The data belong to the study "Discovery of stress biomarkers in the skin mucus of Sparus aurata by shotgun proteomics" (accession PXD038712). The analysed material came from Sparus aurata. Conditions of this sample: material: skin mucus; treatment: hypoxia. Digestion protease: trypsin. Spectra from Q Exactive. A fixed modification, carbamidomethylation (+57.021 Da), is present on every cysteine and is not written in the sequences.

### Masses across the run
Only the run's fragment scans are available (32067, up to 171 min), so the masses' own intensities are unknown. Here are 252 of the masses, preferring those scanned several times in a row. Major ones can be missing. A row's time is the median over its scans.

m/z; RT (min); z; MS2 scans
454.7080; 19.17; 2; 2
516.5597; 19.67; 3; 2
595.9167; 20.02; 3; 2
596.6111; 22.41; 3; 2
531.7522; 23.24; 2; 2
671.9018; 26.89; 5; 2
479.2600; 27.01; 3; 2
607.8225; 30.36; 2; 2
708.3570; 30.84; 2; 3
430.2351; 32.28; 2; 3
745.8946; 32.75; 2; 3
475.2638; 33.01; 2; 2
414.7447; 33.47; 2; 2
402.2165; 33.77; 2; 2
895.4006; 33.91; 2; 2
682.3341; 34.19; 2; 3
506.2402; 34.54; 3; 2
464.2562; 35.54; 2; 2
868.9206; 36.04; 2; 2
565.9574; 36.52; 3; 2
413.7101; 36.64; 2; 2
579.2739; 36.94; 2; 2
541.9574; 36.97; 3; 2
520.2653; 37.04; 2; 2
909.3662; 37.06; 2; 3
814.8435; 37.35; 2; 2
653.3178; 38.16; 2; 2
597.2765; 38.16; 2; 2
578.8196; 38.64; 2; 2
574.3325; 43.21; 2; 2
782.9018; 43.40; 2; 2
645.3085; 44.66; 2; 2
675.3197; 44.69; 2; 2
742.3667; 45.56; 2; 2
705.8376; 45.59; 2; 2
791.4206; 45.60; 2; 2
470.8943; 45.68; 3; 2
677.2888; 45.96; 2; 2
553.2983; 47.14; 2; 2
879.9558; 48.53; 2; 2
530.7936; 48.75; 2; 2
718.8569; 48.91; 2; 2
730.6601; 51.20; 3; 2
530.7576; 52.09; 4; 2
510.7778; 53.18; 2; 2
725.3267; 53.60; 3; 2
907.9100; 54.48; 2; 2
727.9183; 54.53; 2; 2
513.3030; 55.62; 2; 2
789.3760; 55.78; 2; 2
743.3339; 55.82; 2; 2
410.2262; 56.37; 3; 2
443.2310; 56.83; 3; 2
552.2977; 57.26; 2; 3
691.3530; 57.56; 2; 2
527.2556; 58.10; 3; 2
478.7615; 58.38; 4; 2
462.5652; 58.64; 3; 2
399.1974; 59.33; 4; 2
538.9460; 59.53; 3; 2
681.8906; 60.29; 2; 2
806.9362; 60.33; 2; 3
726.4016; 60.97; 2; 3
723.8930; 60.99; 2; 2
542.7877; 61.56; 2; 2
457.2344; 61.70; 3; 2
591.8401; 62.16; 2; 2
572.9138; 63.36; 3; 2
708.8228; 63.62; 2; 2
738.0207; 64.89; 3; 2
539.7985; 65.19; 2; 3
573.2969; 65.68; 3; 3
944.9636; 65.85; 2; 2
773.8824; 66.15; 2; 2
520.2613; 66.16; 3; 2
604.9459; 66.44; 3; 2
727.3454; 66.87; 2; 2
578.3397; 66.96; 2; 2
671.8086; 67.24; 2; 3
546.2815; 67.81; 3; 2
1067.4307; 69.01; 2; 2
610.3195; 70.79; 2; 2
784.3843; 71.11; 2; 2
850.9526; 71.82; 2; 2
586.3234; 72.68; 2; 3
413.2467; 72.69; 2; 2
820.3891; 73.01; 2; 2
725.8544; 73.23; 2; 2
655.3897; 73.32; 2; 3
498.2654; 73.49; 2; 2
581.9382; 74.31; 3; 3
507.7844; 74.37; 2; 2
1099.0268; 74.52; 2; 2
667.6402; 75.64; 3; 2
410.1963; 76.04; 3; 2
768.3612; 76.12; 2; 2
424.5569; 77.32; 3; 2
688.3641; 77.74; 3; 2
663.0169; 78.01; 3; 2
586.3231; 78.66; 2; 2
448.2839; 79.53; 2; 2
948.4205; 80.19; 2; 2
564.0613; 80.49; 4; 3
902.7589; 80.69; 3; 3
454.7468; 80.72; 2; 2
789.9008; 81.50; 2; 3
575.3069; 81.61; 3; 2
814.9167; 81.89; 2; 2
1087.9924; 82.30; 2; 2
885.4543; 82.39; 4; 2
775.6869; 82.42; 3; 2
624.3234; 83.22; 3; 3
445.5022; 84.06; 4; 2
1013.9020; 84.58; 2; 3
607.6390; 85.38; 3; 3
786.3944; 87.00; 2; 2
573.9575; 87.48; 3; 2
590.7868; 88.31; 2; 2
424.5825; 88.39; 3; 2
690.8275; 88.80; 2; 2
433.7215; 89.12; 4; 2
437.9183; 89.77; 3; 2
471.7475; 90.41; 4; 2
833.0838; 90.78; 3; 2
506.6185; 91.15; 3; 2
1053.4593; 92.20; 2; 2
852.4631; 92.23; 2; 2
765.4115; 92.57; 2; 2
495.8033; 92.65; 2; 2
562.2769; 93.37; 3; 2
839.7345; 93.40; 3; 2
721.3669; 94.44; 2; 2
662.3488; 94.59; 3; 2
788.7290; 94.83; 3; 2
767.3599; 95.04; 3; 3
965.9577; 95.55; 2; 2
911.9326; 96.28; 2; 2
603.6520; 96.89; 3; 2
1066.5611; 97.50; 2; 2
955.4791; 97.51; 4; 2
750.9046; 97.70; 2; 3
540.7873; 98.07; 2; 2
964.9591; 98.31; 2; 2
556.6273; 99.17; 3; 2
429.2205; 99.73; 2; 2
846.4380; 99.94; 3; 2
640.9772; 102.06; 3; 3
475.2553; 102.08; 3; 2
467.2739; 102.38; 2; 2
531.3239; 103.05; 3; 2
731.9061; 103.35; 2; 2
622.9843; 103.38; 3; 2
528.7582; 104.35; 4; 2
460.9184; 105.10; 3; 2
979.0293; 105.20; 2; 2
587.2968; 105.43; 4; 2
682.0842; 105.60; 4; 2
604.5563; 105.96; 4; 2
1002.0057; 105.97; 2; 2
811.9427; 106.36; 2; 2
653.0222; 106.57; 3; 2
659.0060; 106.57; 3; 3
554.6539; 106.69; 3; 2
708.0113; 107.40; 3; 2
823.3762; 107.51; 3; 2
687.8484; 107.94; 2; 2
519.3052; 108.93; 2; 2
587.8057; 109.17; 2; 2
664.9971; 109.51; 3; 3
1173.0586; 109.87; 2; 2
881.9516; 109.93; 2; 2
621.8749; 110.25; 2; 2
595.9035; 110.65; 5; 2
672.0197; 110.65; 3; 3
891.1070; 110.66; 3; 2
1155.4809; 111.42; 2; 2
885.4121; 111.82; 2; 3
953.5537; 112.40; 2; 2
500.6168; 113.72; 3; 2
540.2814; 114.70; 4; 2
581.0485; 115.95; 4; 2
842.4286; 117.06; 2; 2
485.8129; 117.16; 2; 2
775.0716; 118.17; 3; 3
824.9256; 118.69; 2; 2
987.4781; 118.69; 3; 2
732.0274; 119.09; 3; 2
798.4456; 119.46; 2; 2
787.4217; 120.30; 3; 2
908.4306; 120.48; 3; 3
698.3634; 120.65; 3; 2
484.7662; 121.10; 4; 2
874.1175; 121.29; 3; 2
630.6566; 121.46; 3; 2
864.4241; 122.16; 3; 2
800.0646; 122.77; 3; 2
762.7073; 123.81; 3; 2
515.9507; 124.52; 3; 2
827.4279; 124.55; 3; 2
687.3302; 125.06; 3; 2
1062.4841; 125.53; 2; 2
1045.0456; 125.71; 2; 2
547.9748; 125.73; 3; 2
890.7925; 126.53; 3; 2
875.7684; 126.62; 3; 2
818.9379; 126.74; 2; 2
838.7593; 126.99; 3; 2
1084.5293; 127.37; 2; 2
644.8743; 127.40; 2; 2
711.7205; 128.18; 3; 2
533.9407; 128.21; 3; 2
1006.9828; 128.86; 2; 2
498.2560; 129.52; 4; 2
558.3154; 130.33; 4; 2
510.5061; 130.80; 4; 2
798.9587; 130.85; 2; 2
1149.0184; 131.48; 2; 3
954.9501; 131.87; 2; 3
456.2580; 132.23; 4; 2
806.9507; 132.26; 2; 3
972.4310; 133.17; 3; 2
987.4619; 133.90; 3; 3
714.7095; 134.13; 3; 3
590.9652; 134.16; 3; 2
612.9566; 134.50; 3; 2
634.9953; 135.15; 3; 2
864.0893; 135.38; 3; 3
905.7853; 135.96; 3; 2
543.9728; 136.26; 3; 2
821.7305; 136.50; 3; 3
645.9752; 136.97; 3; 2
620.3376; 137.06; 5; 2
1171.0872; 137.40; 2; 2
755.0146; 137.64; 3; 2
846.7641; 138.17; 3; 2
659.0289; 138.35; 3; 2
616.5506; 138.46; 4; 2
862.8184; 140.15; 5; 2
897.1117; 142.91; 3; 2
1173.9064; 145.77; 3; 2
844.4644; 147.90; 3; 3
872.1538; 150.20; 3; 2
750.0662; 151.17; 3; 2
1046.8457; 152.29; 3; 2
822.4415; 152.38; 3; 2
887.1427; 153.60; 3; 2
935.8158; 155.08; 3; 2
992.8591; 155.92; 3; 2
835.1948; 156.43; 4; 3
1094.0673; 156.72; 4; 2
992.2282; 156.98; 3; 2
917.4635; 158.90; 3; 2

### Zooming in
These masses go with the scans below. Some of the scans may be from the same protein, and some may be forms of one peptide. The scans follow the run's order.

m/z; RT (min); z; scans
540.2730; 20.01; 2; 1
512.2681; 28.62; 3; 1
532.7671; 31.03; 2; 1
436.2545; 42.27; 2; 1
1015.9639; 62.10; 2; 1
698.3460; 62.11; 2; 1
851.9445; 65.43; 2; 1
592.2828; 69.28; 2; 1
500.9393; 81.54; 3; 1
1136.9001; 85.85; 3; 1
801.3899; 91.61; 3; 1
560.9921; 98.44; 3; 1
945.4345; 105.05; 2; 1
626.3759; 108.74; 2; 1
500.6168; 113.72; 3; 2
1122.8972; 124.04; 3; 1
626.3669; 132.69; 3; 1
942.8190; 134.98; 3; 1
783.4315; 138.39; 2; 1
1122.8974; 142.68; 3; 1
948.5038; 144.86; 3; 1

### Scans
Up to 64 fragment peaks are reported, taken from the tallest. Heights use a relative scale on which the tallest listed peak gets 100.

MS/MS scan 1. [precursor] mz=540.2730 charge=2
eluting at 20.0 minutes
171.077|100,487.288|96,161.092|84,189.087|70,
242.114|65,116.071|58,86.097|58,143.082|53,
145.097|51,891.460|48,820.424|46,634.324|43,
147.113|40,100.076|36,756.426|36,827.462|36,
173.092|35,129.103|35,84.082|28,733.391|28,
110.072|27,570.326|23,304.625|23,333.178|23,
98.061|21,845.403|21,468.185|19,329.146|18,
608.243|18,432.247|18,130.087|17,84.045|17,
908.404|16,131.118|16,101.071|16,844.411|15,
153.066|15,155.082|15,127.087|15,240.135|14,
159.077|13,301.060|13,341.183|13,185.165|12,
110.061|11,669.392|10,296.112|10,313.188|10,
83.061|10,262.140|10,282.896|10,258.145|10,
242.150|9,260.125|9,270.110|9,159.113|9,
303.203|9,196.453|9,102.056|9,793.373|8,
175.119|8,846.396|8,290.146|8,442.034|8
Fragment assignments: [(147.113, "y1 +K"), (303.203, "y3 +GV"), (487.288, "y5 +PS"), (634.324, "y6 +M[Oxidation]"), (733.391, "y7 +V"), (820.424, "y8 +S"), (891.460, "y9 +A"), (189.087, "b2 +ST"), (260.125, "b3 +A"), (129.103, "y1-H2O"), (130.087, "y1-NH3"), (570.326, "y6-CH4SO"), (669.392, "y7-CH4SO"), (756.426, "y8-CH4SO"), (827.462, "y9-CH4SO"), (171.077, "b2-H2O"), (242.114, "b3-H2O"), (329.146, "b4-H2O"), (161.092, "a2"), (159.077, "internal AS"), (240.135, "internal ASV-H2O"), (258.145, "internal ASV"), (341.183, "internal PSGV"), (84.082, "imm K-NH3")]
Possible sequences:
1. STASVM[Oxidation]PSGVK - high, 99%
Protein: Sulfide:quinone oxidoreductase, mitochondrial (SQOR, A0A671WFM4)
Apparently also in the isolation window: ATDDM[Oxidation]VVADK, 2+, precursor 540.75. Ions: b2 173.092, y2 262.140, y3 333.178, y4 432.247, y7 793.373, y8 908.404

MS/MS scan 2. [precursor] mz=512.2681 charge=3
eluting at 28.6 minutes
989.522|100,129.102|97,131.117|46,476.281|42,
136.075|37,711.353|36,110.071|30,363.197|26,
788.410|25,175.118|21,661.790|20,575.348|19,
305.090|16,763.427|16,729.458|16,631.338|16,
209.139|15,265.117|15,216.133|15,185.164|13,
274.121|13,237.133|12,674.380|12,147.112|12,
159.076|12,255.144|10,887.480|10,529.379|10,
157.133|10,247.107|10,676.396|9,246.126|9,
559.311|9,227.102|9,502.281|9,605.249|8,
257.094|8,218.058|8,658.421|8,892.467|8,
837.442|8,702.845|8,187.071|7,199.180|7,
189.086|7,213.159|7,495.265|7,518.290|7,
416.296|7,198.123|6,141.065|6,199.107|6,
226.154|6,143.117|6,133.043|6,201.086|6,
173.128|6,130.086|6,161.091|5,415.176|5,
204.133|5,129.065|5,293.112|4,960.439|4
Fragment assignments: [(175.118, "y1 +R"), (363.197, "y3 +TS"), (476.281, "y4 +I"), (575.348, "y5 +V"), (676.396, "y6 +T"), (763.427, "y7 +S"), (892.467, "y8 +E"), (989.522, "y9 +P"), (495.265, "y9++"), (559.311, "y10++ +K"), (631.338, "y12++ +GS"), (711.353, "y13++ +C"), (274.121, "b2 +LC"), (960.439, "b9"), (702.845, "y13-NH3++"), (246.126, "a2"), (305.090, "internal CGS"), (133.043, "imm C(cam)")]
Possible sequences:
1. LCGSKPESTVITSR - high, 99%
Protein: ST14 transmembrane serine protease matriptase b (LOC115584951, A0A671U7J8)

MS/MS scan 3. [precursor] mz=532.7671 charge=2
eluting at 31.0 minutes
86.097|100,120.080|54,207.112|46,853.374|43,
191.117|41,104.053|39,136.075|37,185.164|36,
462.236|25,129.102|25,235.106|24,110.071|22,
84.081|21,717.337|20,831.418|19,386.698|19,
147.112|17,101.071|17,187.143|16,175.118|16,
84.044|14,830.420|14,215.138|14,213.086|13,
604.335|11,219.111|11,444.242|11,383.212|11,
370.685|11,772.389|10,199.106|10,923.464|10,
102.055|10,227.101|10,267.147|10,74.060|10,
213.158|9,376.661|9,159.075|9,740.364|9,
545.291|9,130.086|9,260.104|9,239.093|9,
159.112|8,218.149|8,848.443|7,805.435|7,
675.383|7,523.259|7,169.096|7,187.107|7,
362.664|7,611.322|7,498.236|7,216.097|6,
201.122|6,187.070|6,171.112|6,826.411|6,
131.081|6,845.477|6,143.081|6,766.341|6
Fragment assignments: [(147.112, "y1 +K"), (218.149, "y2 +A"), (444.242, "y4 +PE"), (545.291, "y5 +T"), (717.337, "y7 +GD"), (830.420, "y8 +L"), (235.106, "b2 +AY"), (129.102, "y1-H2O"), (130.086, "y1-NH3"), (201.122, "y2-NH3"), (207.112, "a2"), (74.060, "imm T"), (84.044, "imm E-H2O"), (84.081, "imm K-NH3"), (86.097, "imm L/I"), (102.055, "imm E"), (136.075, "imm Y")]
Possible sequences:
1. AYLGDTPEAK - high, 99%
Protein: GRB10 interacting GYF protein 2 (GIGYF2, A0A671Z0I3)

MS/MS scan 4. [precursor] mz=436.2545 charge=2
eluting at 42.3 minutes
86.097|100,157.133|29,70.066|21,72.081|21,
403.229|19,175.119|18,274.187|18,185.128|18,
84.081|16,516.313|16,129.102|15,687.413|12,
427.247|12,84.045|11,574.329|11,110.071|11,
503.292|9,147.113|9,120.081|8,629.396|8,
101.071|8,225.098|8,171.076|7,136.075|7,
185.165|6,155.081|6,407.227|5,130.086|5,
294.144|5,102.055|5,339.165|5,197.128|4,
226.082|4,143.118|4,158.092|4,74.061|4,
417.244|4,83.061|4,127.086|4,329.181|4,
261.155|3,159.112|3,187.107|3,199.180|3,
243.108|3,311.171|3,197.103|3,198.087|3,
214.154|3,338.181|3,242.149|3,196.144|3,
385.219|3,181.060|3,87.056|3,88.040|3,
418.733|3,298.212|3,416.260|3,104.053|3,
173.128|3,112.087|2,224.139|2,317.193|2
Fragment assignments: [(175.119, "y1 +R"), (274.187, "y2 +V"), (403.229, "y3 +E"), (516.313, "y4 +I"), (629.396, "y5 +L"), (243.108, "b2 +QN"), (158.092, "y1-NH3"), (385.219, "y3-H2O"), (225.098, "b2-H2O"), (226.082, "b2-NH3"), (338.181, "b3-H2O"), (339.165, "b3-NH3"), (101.071, "a1"), (427.247, "precursor-H2O++"), (72.081, "imm V"), (84.045, "imm E-H2O"), (86.097, "imm L/I"), (87.056, "imm N"), (102.055, "imm E"), (112.087, "imm R-NH3")]
Possible sequences:
1. QNLIEVR - high, 99%
Protein: Sulfide:quinone oxidoreductase, mitochondrial (SQOR, A0A671WFM4)

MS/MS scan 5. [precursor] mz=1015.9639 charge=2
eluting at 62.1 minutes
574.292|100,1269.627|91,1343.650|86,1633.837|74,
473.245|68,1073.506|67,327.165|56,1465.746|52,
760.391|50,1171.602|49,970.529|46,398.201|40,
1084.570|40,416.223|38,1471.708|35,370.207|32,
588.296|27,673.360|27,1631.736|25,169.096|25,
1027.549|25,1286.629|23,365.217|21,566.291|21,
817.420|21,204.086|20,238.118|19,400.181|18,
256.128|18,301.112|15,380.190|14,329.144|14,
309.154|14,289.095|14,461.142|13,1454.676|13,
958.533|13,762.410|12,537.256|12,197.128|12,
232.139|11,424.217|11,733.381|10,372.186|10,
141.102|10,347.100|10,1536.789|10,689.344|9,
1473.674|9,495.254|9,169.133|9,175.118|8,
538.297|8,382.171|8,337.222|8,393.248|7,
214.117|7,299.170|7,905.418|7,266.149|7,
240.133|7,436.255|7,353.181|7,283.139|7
Fragment assignments: [(175.118, "y1 +R"), (232.139, "y2 +G"), (416.223, "y4 +PS"), (473.245, "y5 +G"), (574.292, "y6 +T"), (673.360, "y7 +V"), (760.391, "y8 +S"), (970.529, "y10 +PL"), (1027.549, "y11 +G"), (1084.570, "y12 +G"), (1171.602, "y13 +S"), (1286.629, "y14 +D"), (1343.650, "y15 +G"), (1471.708, "y16 +Q"), (1631.736, "y17 +C"), (214.117, "b3 +GGV"), (329.144, "b4 +D"), (400.181, "b5 +A"), (1454.676, "y16-NH3"), (382.171, "b5-H2O"), (372.186, "a5"), (238.118, "internal TGP-H2O"), (256.128, "internal TGP"), (289.095, "internal CQ"), (301.112, "internal QGD"), (347.100, "internal DAC"), (461.142, "internal CQGD")]
Possible sequences:
1. GGVDACQGDSGGPLSVTGPSGR - high, 99%
Protein: ST14 transmembrane serine protease matriptase b (LOC115584951, A0A671U7J8)

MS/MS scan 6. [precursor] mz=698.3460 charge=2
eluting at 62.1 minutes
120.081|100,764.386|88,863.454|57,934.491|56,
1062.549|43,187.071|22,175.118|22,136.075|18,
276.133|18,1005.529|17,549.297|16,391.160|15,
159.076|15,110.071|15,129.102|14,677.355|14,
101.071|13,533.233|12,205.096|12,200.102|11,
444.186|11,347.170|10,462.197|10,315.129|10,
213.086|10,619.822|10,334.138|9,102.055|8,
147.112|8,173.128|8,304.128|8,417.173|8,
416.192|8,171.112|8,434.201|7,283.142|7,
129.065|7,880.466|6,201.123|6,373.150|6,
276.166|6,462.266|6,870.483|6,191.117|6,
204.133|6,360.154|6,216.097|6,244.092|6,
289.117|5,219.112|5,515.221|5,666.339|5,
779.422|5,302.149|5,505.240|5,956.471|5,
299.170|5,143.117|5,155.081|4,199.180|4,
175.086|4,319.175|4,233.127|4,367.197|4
Fragment assignments: [(175.118, "y1 +R"), (276.166, "y2 +T"), (462.266, "y4 +SV"), (549.297, "y5 +S"), (677.355, "y6 +Q"), (764.386, "y7 +S"), (863.454, "y8 +V"), (934.491, "y9 +A"), (1005.529, "y10 +A"), (1062.549, "y11 +G"), (187.071, "b2 +DA"), (334.138, "b3 +F"), (391.160, "b4 +G"), (462.197, "b5 +A"), (533.233, "b6 +A"), (373.150, "b4-H2O"), (444.186, "b5-H2O"), (515.221, "b6-H2O"), (159.076, "a2"), (434.201, "a5"), (505.240, "a6"), (129.065, "internal GA"), (143.117, "internal AV-CO"), (171.112, "internal AV"), (173.128, "internal VT-CO"), (191.117, "internal AF-CO"), (200.102, "internal GAA"), (201.123, "internal VT"), (205.096, "internal FG"), (216.097, "internal SQ"), (219.112, "internal AF"), (276.133, "internal AFG"), (299.170, "internal GAAV"), (347.170, "internal AFGA"), (101.071, "imm Q"), (120.081, "imm F")]
Possible sequences:
1. DAFGAAVSQSSVTR - high, 99%
Protein: GTPase IMAP family member 7-like (LOC115578034, A0A671XGK6)

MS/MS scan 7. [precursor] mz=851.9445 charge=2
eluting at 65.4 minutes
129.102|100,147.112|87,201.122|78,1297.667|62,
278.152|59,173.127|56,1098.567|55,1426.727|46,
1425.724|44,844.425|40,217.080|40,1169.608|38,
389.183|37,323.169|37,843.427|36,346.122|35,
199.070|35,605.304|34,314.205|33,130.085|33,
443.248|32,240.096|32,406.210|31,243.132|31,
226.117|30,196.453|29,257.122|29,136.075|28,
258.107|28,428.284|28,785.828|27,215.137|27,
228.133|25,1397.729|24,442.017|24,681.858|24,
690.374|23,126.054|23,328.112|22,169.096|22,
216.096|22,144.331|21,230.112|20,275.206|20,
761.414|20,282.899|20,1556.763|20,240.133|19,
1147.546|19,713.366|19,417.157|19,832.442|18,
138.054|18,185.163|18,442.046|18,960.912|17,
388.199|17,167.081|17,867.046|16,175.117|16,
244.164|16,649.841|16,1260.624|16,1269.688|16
Fragment assignments: [(147.112, "y1 +K"), (278.152, "y2 +M"), (406.210, "y3 +Q"), (605.304, "y5 +AQ"), (1147.546, "y9"), (1260.624, "y10 +I"), (201.122, "b2 +SL"), (314.205, "b3 +L"), (443.248, "b4 +E"), (1098.567, "b9"), (1169.608, "b10 +A"), (1297.667, "b11 +Q"), (1425.724, "b12 +Q"), (713.366, "b12++"), (1556.763, "b13 +M"), (129.102, "y1-H2O"), (130.085, "y1-NH3"), (388.199, "y3-H2O"), (389.183, "y3-NH3"), (173.127, "a2"), (1397.729, "a12"), (843.427, "precursor-NH3++"), (215.137, "internal LE-CO"), (243.132, "internal LE"), (257.122, "internal QQ"), (1426.727, "b12 M+1")]
Possible sequences:
1. SLLEIQREEAQQMK - high, 99%
Protein: GRB10 interacting GYF protein 2 (GIGYF2, A0A671Z0I3)

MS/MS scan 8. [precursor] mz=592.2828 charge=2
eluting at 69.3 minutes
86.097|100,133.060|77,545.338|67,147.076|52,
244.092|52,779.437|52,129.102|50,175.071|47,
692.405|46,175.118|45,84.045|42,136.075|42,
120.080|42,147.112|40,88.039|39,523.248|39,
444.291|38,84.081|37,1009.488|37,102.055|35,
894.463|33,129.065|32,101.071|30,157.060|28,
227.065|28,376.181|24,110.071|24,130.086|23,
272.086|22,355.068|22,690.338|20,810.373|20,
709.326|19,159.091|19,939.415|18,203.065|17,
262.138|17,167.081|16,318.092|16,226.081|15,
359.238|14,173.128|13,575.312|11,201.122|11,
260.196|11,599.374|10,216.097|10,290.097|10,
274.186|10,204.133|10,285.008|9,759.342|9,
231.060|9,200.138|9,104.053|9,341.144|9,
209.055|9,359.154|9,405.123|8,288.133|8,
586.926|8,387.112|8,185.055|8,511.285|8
Fragment assignments: [(175.118, "y1 +R"), (274.186, "y2 +V"), (444.291, "y4 +GL"), (545.338, "y5 +T"), (692.405, "y6 +F"), (779.437, "y7 +S"), (894.463, "y8 +D"), (1009.488, "y9 +D"), (175.071, "b2 +SS"), (290.097, "b3 +D"), (405.123, "b4 +D"), (157.060, "b2-H2O"), (272.086, "b3-H2O"), (387.112, "b4-H2O"), (147.076, "a2"), (318.092, "internal SDD"), (86.097, "imm L/I"), (88.039, "imm D"), (120.080, "imm F")]
Possible sequences:
1. SSDDSFTGLVR - high, 99%
Protein: LLGL scribble cell polarity complex component 2 (LLGL2, A0A671VEN7)
Apparently also in the isolation window: DQETWFNDK, 2+, precursor 591.76. Ions: y1 147.112, b2 244.092, y2 262.138, y3 376.181, y4 523.248, y5 709.326, y6 810.373, y7 939.415

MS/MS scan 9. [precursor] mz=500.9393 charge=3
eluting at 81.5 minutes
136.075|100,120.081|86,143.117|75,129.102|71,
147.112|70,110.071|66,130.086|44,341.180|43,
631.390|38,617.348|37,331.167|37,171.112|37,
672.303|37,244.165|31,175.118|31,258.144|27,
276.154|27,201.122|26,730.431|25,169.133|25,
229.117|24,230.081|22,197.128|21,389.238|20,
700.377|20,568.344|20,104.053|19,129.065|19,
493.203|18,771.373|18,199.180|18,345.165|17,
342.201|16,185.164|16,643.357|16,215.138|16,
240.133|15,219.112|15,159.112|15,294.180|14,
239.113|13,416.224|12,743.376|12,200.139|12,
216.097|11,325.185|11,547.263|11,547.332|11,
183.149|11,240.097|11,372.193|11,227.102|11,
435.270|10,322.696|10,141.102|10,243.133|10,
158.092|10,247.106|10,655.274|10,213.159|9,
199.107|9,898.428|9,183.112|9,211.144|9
Fragment assignments: [(147.112, "y1 +K"), (276.154, "y2 +E"), (389.238, "y3 +L"), (617.348, "y5 +DL"), (730.431, "y6 +L"), (643.357, "y11++"), (700.377, "y12++ +N"), (216.097, "b2 +TN"), (672.303, "b6"), (771.373, "b7 +V"), (129.102, "y1-H2O"), (130.086, "y1-NH3"), (258.144, "y2-H2O"), (655.274, "b6-NH3"), (743.376, "a7"), (342.201, "internal LDL")]
Possible sequences:
1. TNDRGQVLDLLEK - high, 99%
Protein: GTPase IMAP family member 7-like (LOC115578034, A0A671XGK6)

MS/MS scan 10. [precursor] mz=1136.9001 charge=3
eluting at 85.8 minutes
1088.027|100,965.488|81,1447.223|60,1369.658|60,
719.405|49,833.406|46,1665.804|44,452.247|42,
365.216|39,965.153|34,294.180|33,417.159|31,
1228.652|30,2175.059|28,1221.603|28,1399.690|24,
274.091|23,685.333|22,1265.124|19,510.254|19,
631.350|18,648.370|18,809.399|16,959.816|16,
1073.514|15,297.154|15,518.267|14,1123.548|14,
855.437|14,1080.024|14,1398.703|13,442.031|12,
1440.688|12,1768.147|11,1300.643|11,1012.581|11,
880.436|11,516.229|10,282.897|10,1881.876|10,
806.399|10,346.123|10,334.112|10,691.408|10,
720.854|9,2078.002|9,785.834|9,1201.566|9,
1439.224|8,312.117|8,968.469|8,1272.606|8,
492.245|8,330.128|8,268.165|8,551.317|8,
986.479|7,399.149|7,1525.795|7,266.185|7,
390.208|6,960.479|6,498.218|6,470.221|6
Fragment assignments: [(390.208, "y3 +QSR"), (518.267, "y4 +Q"), (631.350, "y5 +I"), (855.437, "y7 +SH"), (986.479, "y8 +M"), (1073.514, "y9 +S"), (1201.566, "y10 +Q"), (1272.606, "y11 +A"), (1369.658, "y12 +P"), (685.333, "y12++"), (1440.688, "y13 +A"), (720.854, "y13++"), (1665.804, "y15 +PQ"), (833.406, "y15++"), (1881.876, "y17 +SE"), (2078.002, "y19 +PV"), (2175.059, "y20 +P"), (1088.027, "y20++"), (1123.548, "y21++ +A"), (1221.603, "y23++ +PV"), (1265.124, "y24++ +S"), (1300.643, "y25++ +A"), (1398.703, "y27++ +PV"), (1447.223, "y28++ +P"), (516.229, "b5"), (809.399, "b8 +PPV"), (880.436, "b9 +A"), (968.469, "y8-H2O"), (498.218, "b5-H2O"), (268.165, "internal PVA"), (294.180, "internal PPV"), (297.154, "internal PQA"), (312.117, "internal EEA-H2O"), (330.128, "internal EEA"), (346.123, "internal SEE"), (365.216, "internal APPV"), (417.159, "internal SEEA"), (452.247, "internal PPVAS"), (510.254, "internal PPVSE"), (551.317, "internal PVASPV")]
Possible sequences:
1. VSEEAPPVASPVAPPVSEPQAPAQSMSHIQQSR - high, 99%
Protein: GRB10 interacting GYF protein 2 (GIGYF2, A0A671Z0I3)

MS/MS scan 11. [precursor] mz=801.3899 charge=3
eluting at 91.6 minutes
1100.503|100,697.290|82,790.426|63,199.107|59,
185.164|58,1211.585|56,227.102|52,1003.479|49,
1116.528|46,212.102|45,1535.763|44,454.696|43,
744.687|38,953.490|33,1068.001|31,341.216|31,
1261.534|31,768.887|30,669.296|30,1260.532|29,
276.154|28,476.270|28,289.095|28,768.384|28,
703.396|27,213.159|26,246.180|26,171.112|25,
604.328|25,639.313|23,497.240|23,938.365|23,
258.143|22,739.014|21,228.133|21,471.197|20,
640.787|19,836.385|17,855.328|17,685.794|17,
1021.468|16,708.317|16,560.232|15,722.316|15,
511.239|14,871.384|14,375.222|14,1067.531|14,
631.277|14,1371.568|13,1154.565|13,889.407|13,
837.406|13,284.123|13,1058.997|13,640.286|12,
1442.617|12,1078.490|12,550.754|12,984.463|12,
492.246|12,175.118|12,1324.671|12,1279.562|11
Fragment assignments: [(276.154, "y2 +EK"), (375.222, "y3 +V"), (476.270, "y4 +T"), (604.328, "y5 +Q"), (703.396, "y6 +V"), (790.426, "y7 +S"), (953.490, "y8 +Y"), (1067.531, "y9 +N"), (1154.565, "y10 +S"), (1211.585, "y11 +G"), (1324.671, "y12 +I"), (1535.763, "y14 +PN"), (768.384, "y14++"), (1003.479, "y18++"), (1068.001, "y19++ +E"), (1116.528, "y20++ +P"), (744.687, "y20+++"), (171.112, "b2 +GL"), (1078.490, "b10"), (258.143, "y2-H2O"), (1058.997, "y19-H2O++"), (284.123, "internal PEG"), (471.197, "internal GFEH"), (560.232, "internal PEGFE"), (697.290, "internal PEGFEH"), (768.887, "y14++ M+1")]
Possible sequences:
1. GLPEGFEHPNIGSNYSVQTVEK - high, 99%
Protein: Sulfide:quinone oxidoreductase, mitochondrial (SQOR, A0A671WFM4)
Apparently also in the isolation window: LVQCPNSYFMDVK, 2+, precursor 800.88. Ions: b2 213.159, y2 246.180, b3 341.216, y4 492.246, y5 639.313, y7 889.407, y9 1100.503, y10 1260.532

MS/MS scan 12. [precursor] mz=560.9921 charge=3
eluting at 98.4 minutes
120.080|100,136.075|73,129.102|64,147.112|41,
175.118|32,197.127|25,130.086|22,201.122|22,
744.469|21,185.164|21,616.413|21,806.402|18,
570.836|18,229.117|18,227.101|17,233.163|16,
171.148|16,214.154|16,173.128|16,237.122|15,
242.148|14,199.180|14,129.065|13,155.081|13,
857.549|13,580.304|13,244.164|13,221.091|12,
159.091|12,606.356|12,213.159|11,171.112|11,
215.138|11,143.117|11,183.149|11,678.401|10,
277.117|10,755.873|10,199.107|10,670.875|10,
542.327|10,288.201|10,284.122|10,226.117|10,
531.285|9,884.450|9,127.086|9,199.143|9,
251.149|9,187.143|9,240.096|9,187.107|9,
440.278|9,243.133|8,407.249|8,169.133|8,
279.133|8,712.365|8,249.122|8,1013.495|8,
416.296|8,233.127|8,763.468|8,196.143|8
Fragment assignments: [(147.112, "y1 +K"), (416.296, "y3 +LR"), (616.413, "y5 +SI"), (744.469, "y6 +Q"), (857.549, "y7 +L"), (542.327, "y9++ +PE"), (570.836, "y10++ +G"), (606.356, "y11++ +A"), (670.875, "y12++ +E"), (242.148, "b2 +QL"), (129.102, "y1-H2O"), (130.086, "y1-NH3"), (580.304, "b6-H2O"), (806.402, "b8-H2O"), (214.154, "a2"), (226.117, "internal AGP"), (284.122, "internal GPE")]
Possible sequences:
1. QLVEAGPELQSILRK - high, 99%
Protein: GTPase IMAP family member 7-like (LOC115578034, A0A671XGK6)

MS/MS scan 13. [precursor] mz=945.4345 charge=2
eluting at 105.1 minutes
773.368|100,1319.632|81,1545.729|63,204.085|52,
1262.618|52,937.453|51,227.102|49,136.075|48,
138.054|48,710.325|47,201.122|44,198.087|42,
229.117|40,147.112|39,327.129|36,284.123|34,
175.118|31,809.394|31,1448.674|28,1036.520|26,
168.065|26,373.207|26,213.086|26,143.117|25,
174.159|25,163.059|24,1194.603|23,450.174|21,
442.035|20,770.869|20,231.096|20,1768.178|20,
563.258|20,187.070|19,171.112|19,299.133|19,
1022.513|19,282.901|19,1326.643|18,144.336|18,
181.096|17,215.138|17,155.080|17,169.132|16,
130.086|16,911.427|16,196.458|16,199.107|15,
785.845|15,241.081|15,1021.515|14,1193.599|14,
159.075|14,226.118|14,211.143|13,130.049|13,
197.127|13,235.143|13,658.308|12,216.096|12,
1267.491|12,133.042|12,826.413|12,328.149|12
Fragment assignments: [(175.118, "y1 +R"), (450.174, "y3 +CD"), (563.258, "y4 +L"), (710.325, "y5 +F"), (809.394, "y6 +V"), (937.453, "y7 +Q"), (1036.520, "y8 +V"), (1262.618, "y10 +PE"), (1319.632, "y11 +G"), (1448.674, "y12 +E"), (1545.729, "y13 +P"), (773.368, "y13++"), (216.096, "b3 +GGT"), (198.087, "b3-H2O"), (327.129, "b4-H2O"), (284.123, "internal PEG"), (328.149, "internal TEP"), (133.042, "imm C(cam)")]
Possible sequences:
1. GGTEPEGPEVQVFLCDR - high, 99%
Protein: Zgc:152891 (zgc:152891, A0A671UZ76)

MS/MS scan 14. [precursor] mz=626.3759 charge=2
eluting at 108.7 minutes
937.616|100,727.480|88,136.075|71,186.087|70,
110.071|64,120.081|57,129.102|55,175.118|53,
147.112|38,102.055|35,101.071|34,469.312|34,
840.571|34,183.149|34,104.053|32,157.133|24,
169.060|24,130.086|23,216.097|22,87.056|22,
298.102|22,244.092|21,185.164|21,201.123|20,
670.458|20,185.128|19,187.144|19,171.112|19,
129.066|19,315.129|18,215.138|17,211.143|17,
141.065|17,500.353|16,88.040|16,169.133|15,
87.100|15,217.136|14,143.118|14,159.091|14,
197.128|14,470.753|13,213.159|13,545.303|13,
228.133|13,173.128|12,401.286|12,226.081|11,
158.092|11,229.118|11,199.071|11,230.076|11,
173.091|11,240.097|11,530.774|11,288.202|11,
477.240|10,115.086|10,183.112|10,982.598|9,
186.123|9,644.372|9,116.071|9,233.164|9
Fragment assignments: [(175.118, "y1 +R"), (288.202, "y2 +I"), (401.286, "y3 +L"), (500.353, "y4 +V"), (670.458, "y6 +GL"), (727.480, "y7 +G"), (840.571, "y8 +L"), (937.616, "y9 +P"), (469.312, "y9++"), (186.087, "b2 +AN"), (315.129, "b3 +E"), (169.060, "b2-NH3"), (298.102, "b3-NH3"), (158.092, "a2"), (228.133, "internal LGG"), (87.056, "imm N"), (102.055, "imm E")]
Possible sequences:
1. ANEPLGGLVLIR - high, 99%
Protein: Zgc:152891 (zgc:152891, A0A671UZ76)

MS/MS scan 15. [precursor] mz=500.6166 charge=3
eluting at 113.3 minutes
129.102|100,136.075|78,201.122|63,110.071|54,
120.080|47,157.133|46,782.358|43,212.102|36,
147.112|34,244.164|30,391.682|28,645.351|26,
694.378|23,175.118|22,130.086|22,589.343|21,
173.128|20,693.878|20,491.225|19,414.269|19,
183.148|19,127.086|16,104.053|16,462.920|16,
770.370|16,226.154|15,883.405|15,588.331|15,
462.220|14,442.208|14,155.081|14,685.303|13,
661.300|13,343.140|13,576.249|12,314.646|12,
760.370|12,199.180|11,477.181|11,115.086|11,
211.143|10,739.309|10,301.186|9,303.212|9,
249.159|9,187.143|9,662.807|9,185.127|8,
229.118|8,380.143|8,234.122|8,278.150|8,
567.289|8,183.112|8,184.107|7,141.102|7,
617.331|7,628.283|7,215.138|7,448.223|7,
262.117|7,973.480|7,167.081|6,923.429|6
Fragment assignments: [(147.112, "y1 +K"), (244.164, "y2 +P"), (301.186, "y3 +G"), (414.269, "y4 +L"), (588.331, "y10++"), (645.351, "y11++ +N"), (693.878, "y12++ +P"), (462.920, "y12+++"), (211.143, "b2 +LP"), (129.102, "y1-H2O"), (130.086, "y1-NH3"), (226.154, "y2-H2O"), (183.148, "a2"), (120.080, "imm F"), (694.378, "y12++ M+1")]
Possible sequences:
1. LPNFFVRPDLGPK - high, 99%
Protein: Lysine-specific demethylase (KDM3B, A0A671VC46)

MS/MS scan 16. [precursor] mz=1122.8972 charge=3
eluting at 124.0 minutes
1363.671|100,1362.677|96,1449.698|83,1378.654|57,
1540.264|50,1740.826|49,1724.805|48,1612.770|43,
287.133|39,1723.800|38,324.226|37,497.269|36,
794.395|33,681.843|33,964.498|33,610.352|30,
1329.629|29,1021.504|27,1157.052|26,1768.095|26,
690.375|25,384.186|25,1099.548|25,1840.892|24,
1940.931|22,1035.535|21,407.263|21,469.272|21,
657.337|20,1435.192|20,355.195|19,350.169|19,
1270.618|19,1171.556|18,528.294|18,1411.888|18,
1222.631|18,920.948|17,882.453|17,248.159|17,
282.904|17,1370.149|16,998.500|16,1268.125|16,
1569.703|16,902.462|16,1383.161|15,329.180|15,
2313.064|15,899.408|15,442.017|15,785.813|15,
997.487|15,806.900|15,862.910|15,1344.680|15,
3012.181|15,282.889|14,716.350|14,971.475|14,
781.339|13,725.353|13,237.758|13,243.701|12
Fragment assignments: [(528.294, "y4"), (657.337, "y5 +E"), (794.395, "y6 +H"), (964.498, "y8 +GL"), (1035.535, "y9 +A"), (1362.677, "y12 +PTE"), (681.843, "y12++"), (1449.698, "y13 +S"), (725.353, "y13++"), (1612.770, "y14 +Y"), (1740.826, "y15 +Q"), (1940.931, "y17 +TV"), (1099.548, "y20++ +GTV"), (1157.052, "y21++ +D"), (1270.618, "y23++ +NL"), (1378.654, "y25++ +TD"), (1435.192, "y26++ +I"), (1540.264, "y28++ +PL"), (287.133, "b3 +SAQ"), (384.186, "b4 +P"), (497.269, "b5 +L"), (610.352, "b6 +I"), (716.350, "y13-H2O++"), (1723.800, "y15-NH3"), (1370.149, "y25-NH3++"), (469.272, "a5"), (324.226, "internal PLI"), (329.180, "internal TVQ"), (1363.671, "y12 M+1"), (1724.805, "y15-NH3 M+1")]
Possible sequences:
1. SAQPLITDNLDGTVTVQYSPTEAGLHEMHIK with an M+1 precursor - fairly high, 90%
Protein: Filamin B (FLNB, A0A671XU40)

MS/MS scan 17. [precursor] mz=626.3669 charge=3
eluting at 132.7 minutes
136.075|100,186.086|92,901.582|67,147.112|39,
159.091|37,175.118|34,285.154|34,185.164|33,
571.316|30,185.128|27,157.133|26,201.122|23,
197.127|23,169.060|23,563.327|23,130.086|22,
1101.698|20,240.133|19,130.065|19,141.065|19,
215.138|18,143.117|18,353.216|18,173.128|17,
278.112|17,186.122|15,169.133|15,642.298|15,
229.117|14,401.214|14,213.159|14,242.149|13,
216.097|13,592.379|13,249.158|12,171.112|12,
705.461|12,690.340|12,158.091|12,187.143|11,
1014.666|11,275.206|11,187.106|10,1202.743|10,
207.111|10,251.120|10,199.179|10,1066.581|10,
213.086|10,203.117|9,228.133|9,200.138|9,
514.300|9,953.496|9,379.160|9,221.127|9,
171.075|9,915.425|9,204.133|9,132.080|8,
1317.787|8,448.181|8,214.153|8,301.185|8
Fragment assignments: [(147.112, "y1 +K"), (275.206, "y2 +K"), (592.379, "y5 +FGI"), (705.461, "y6 +L"), (901.582, "y8 +PV"), (1014.666, "y9 +L"), (1101.698, "y10 +S"), (1202.743, "y11 +T"), (186.086, "b2 +AN"), (285.154, "b3 +V"), (130.086, "y1-NH3"), (169.060, "b2-NH3"), (158.091, "a2"), (379.160, "internal YNT"), (514.300, "internal PVLFG"), (136.075, "imm Y")]
Possible sequences:
1. ANVIYNTSLPVLFGIKK - high, 99%
Protein: Sulfide:quinone oxidoreductase, mitochondrial (SQOR, A0A671WFM4)

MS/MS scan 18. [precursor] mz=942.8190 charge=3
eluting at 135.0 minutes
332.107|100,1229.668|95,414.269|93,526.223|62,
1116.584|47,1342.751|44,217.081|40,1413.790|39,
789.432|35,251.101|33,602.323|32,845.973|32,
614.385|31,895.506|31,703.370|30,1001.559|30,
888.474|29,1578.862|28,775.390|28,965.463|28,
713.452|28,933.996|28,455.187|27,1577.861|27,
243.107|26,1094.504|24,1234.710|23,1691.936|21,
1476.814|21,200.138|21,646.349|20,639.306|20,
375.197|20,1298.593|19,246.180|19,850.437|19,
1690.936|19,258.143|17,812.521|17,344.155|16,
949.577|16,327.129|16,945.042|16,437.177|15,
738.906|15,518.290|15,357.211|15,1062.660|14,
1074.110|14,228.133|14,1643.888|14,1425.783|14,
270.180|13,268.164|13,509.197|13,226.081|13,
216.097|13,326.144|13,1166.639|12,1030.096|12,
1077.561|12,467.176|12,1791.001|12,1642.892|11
Fragment assignments: [(246.180, "y2 +VK"), (414.269, "y4 +PA"), (614.385, "y6 +SL"), (713.452, "y7 +V"), (812.521, "y8 +V"), (949.577, "y9 +H"), (1062.660, "y10 +L"), (1234.710, "y12 +GD"), (1476.814, "y14 +NQ"), (738.906, "y14++"), (1577.861, "y15 +T"), (789.432, "y15++"), (1690.936, "y16 +L"), (845.973, "y16++"), (895.506, "y17++ +V"), (945.042, "y18++ +V"), (1030.096, "y20++ +GL"), (1166.639, "y23++ +GES"), (217.081, "b2 +SE"), (332.107, "b3 +D"), (258.143, "internal SGL"), (268.164, "internal PAV"), (270.180, "internal GLV"), (357.211, "internal SGLV"), (1578.862, "y15 M+1"), (1691.936, "y16 M+1")]
Possible sequences:
1. SEDYGESGLVVLTNQGDLHVVSLPAVK - high, 99%
Protein: LLGL scribble cell polarity complex component 2 (LLGL2, A0A671VEN7)
Apparently also in the isolation window: QNTQAILDLLEQSGQVK, 2+, precursor 943.01. Ions: b2 243.107, b3 344.155, y5 518.290, y6 646.349, y7 775.390, y8 888.474, y9 1001.559, y10 1116.584, y11 1229.668, y12 1342.751, y13 1413.790, y15 1642.892

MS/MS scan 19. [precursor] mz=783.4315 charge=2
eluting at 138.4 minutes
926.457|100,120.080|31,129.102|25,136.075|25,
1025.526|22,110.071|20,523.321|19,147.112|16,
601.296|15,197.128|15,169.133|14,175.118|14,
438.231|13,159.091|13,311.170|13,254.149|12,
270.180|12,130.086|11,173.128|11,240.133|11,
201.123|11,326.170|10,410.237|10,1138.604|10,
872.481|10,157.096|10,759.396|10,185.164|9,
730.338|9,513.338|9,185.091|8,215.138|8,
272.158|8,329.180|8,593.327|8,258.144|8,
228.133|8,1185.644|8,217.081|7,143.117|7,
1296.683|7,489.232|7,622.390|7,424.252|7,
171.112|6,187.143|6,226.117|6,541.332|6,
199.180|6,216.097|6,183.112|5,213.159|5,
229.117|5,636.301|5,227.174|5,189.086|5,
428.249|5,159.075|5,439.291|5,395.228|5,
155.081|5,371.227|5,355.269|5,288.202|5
Fragment assignments: [(147.112, "y1 +K"), (438.231, "y4 +FGS"), (601.296, "y5 +Y"), (730.338, "y6 +E"), (926.457, "y8 +PV"), (1025.526, "y9 +V"), (1138.604, "y10 +L"), (1296.683, "y12 +GT"), (157.096, "b2 +VG"), (270.180, "b3 +L"), (428.249, "b5 +GT"), (541.332, "b6 +L"), (130.086, "y1-NH3"), (410.237, "b5-H2O"), (523.321, "b6-H2O"), (622.390, "b7-H2O"), (129.102, "a2"), (513.338, "a6"), (143.117, "internal GL-CO"), (159.075, "internal GT"), (169.133, "internal VP-CO"), (171.112, "internal GL"), (185.164, "internal LV-CO"), (187.143, "internal TL-CO"), (197.128, "internal VP"), (201.123, "internal VE-CO"), (213.159, "internal LV"), (215.138, "internal TL"), (228.133, "internal GLG"), (229.117, "internal VE"), (254.149, "internal LGT-H2O"), (272.158, "internal LGT"), (326.170, "internal PVE"), (329.180, "internal GLGT"), (371.227, "internal GTLV"), (489.232, "internal PVEY"), (636.301, "internal PVEYF"), (120.080, "imm F"), (136.075, "imm Y")]
Possible sequences:
1. VGLGTLVPVEYFGSK - high, 99%
Protein: Lysine-specific demethylase (KDM3B, A0A671VC46)

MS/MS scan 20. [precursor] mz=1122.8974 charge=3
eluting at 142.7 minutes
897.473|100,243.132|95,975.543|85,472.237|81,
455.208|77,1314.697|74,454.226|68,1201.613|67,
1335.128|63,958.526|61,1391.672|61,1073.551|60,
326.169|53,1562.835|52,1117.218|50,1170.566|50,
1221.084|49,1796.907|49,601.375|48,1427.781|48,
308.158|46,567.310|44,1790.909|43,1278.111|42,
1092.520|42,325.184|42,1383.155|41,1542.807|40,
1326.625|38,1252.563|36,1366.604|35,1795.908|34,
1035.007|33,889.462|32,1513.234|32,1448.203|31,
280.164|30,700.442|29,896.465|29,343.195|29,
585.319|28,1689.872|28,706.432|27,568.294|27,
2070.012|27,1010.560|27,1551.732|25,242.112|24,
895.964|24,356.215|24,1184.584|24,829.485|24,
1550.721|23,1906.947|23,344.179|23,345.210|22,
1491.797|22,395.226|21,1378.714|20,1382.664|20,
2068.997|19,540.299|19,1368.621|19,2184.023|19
Fragment assignments: [(601.375, "y5"), (700.442, "y6 +V"), (829.485, "y7 +E"), (958.526, "y8 +E"), (1073.551, "y9 +D"), (1201.613, "y10 +Q"), (1314.697, "y11 +L"), (1427.781, "y12 +I"), (1542.807, "y13 +D"), (1689.872, "y14 +F"), (1790.909, "y15 +T"), (895.964, "y15++"), (2068.997, "y17 +YD"), (1035.007, "y17++"), (2184.023, "y18 +D"), (1092.520, "y18++"), (1170.566, "y20++ +GV"), (1221.084, "y21++ +T"), (1278.111, "y22++ +N"), (1335.128, "y23++ +N"), (1391.672, "y24++ +L"), (1448.203, "y25++ +I"), (343.195, "b3 +QTL"), (472.237, "b4 +E"), (585.319, "b5 +I"), (1184.584, "y10-NH3"), (1326.625, "y23-NH3++"), (1382.664, "y24-H2O++"), (1383.155, "y24-NH3++"), (325.184, "b3-H2O"), (326.169, "b3-NH3"), (454.226, "b4-H2O"), (455.208, "b4-NH3"), (567.310, "b5-H2O"), (568.294, "b5-NH3"), (1117.218, "precursor-NH3+++"), (243.132, "internal LE"), (344.179, "internal TLE"), (356.215, "internal LEI"), (896.465, "y15++ M+1"), (2070.012, "y17 M+1")]
Possible sequences:
1. QTLEILNNTGVDYDTFDILQDEEVRQGLK - high, 99%
Protein: Glutaredoxin 3 (GLRX3, A0A671W679)

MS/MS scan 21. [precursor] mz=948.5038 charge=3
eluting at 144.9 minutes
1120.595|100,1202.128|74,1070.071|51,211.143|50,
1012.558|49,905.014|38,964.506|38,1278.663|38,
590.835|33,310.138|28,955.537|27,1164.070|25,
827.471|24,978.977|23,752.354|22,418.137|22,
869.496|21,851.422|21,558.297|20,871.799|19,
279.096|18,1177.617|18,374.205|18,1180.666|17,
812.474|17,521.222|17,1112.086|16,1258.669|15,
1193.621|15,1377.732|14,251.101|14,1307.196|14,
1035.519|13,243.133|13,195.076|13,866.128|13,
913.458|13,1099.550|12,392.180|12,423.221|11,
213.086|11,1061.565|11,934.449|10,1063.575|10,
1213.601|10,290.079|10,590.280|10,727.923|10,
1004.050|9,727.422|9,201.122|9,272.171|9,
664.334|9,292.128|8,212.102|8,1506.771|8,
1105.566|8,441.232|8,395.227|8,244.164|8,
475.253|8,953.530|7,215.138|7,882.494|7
Fragment assignments: [(727.422, "y12++"), (812.474, "y14++ +GI"), (869.496, "y15++ +N"), (905.014, "y16++ +A"), (955.537, "y17++ +T"), (1012.558, "y18++ +N"), (1070.071, "y19++ +D"), (1120.595, "y20++ +T"), (1202.128, "y21++ +Y"), (1258.669, "y22++ +L"), (1307.196, "y23++ +P"), (871.799, "y23+++"), (441.232, "b4"), (882.494, "y7-NH3"), (953.530, "y8-NH3"), (1004.050, "y18-NH3++"), (1061.565, "y19-NH3++"), (1112.086, "y20-NH3++"), (1193.621, "y21-NH3++"), (213.086, "b2-H2O"), (310.138, "b3-H2O"), (423.221, "b4-H2O"), (211.143, "internal PL"), (374.205, "internal PLY"), (475.253, "internal TPLY"), (590.280, "internal PLYTD"), (727.923, "y12++ M+1")]
Possible sequences:
1. ETPLYTDNTANGIALLWAPRPFNLR - high, 99%
Protein: Pre-mRNA-processing-splicing factor 8 (PRPF8, A0A671XKY5)

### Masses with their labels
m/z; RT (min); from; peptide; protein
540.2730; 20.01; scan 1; STASVM[Oxidation]PSGVK; SQOR
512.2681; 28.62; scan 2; LCGSKPESTVITSR; ST14 transmembrane serine protease matriptase b (A0A671U7J8)
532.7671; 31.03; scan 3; AYLGDTPEAK; GIGYF2
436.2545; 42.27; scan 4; QNLIEVR; SQOR
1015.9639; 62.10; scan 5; GGVDACQGDSGGPLSVTGPSGR; ST14 transmembrane serine protease matriptase b (A0A671U7J8)
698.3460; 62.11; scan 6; DAFGAAVSQSSVTR; GTPase IMAP family member 7-like (A0A671XGK6)
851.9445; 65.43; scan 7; SLLEIQREEAQQMK; GIGYF2
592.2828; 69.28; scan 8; SSDDSFTGLVR; LLGL2
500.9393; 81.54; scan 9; TNDRGQVLDLLEK; GTPase IMAP family member 7-like (A0A671XGK6)
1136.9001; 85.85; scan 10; VSEEAPPVASPVAPPVSEPQAPAQSMSHIQQSR; GIGYF2
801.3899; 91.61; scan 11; GLPEGFEHPNIGSNYSVQTVEK; SQOR
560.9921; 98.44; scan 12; QLVEAGPELQSILRK; GTPase IMAP family member 7-like (A0A671XGK6)
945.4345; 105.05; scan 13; GGTEPEGPEVQVFLCDR; Zgc:152891 (A0A671UZ76)
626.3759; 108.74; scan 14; ANEPLGGLVLIR; Zgc:152891 (A0A671UZ76)
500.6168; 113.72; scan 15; LPNFFVRPDLGPK; KDM3B
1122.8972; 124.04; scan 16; SAQPLITDNLDGTVTVQYSPTEAGLHEMHIK with an M+1 precursor; FLNB
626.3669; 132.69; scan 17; ANVIYNTSLPVLFGIKK; SQOR
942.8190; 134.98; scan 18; SEDYGESGLVVLTNQGDLHVVSLPAVK; LLGL2
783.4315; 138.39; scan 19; VGLGTLVPVEYFGSK; KDM3B
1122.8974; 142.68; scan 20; QTLEILNNTGVDYDTFDILQDEEVRQGLK; GLRX3
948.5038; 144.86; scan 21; ETPLYTDNTANGIALLWAPRPFNLR; PRPF8

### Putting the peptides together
- Scans 1, 4, 11 and 17: 4 peptides of Sulfide:quinone oxidoreductase, mitochondrial (SQOR, A0A671WFM4). These scans cover residues 160-170, 214-235, 283-299 and 319-325 of its 508 residues.
- Scans 2 and 5: 2 peptides of ST14 transmembrane serine protease matriptase b (LOC115584951, A0A671U7J8). These scans cover residues 402-415 and 789-810 of its 848 residues.
- Scans 3, 7 and 10: 3 peptides of GRB10 interacting GYF protein 2 (GIGYF2, A0A671Z0I3). These scans cover residues 404-436, 1066-1079 and 1241-1250 of its 1353 residues.
- Scans 6, 9 and 12: 3 peptides of GTPase IMAP family member 7-like (LOC115578034, A0A671XGK6). These scans cover residues 50-63, 162-176 and 189-201 of its 317 residues.
- Scans 8 and 18: 2 peptides of LLGL scribble cell polarity complex component 2 (LLGL2, A0A671VEN7). These scans cover residues 700-710 and 852-878 of its 1007 residues.
- Scans 13 and 14: 2 peptides of Zgc:152891 (zgc:152891, A0A671UZ76). These scans cover residues 60-71 and 106-122 of its 743 residues.
- Scans 15 and 19: 2 peptides of Lysine-specific demethylase (KDM3B, A0A671VC46). These scans cover residues 133-147 and 1549-1561 of its 1791 residues.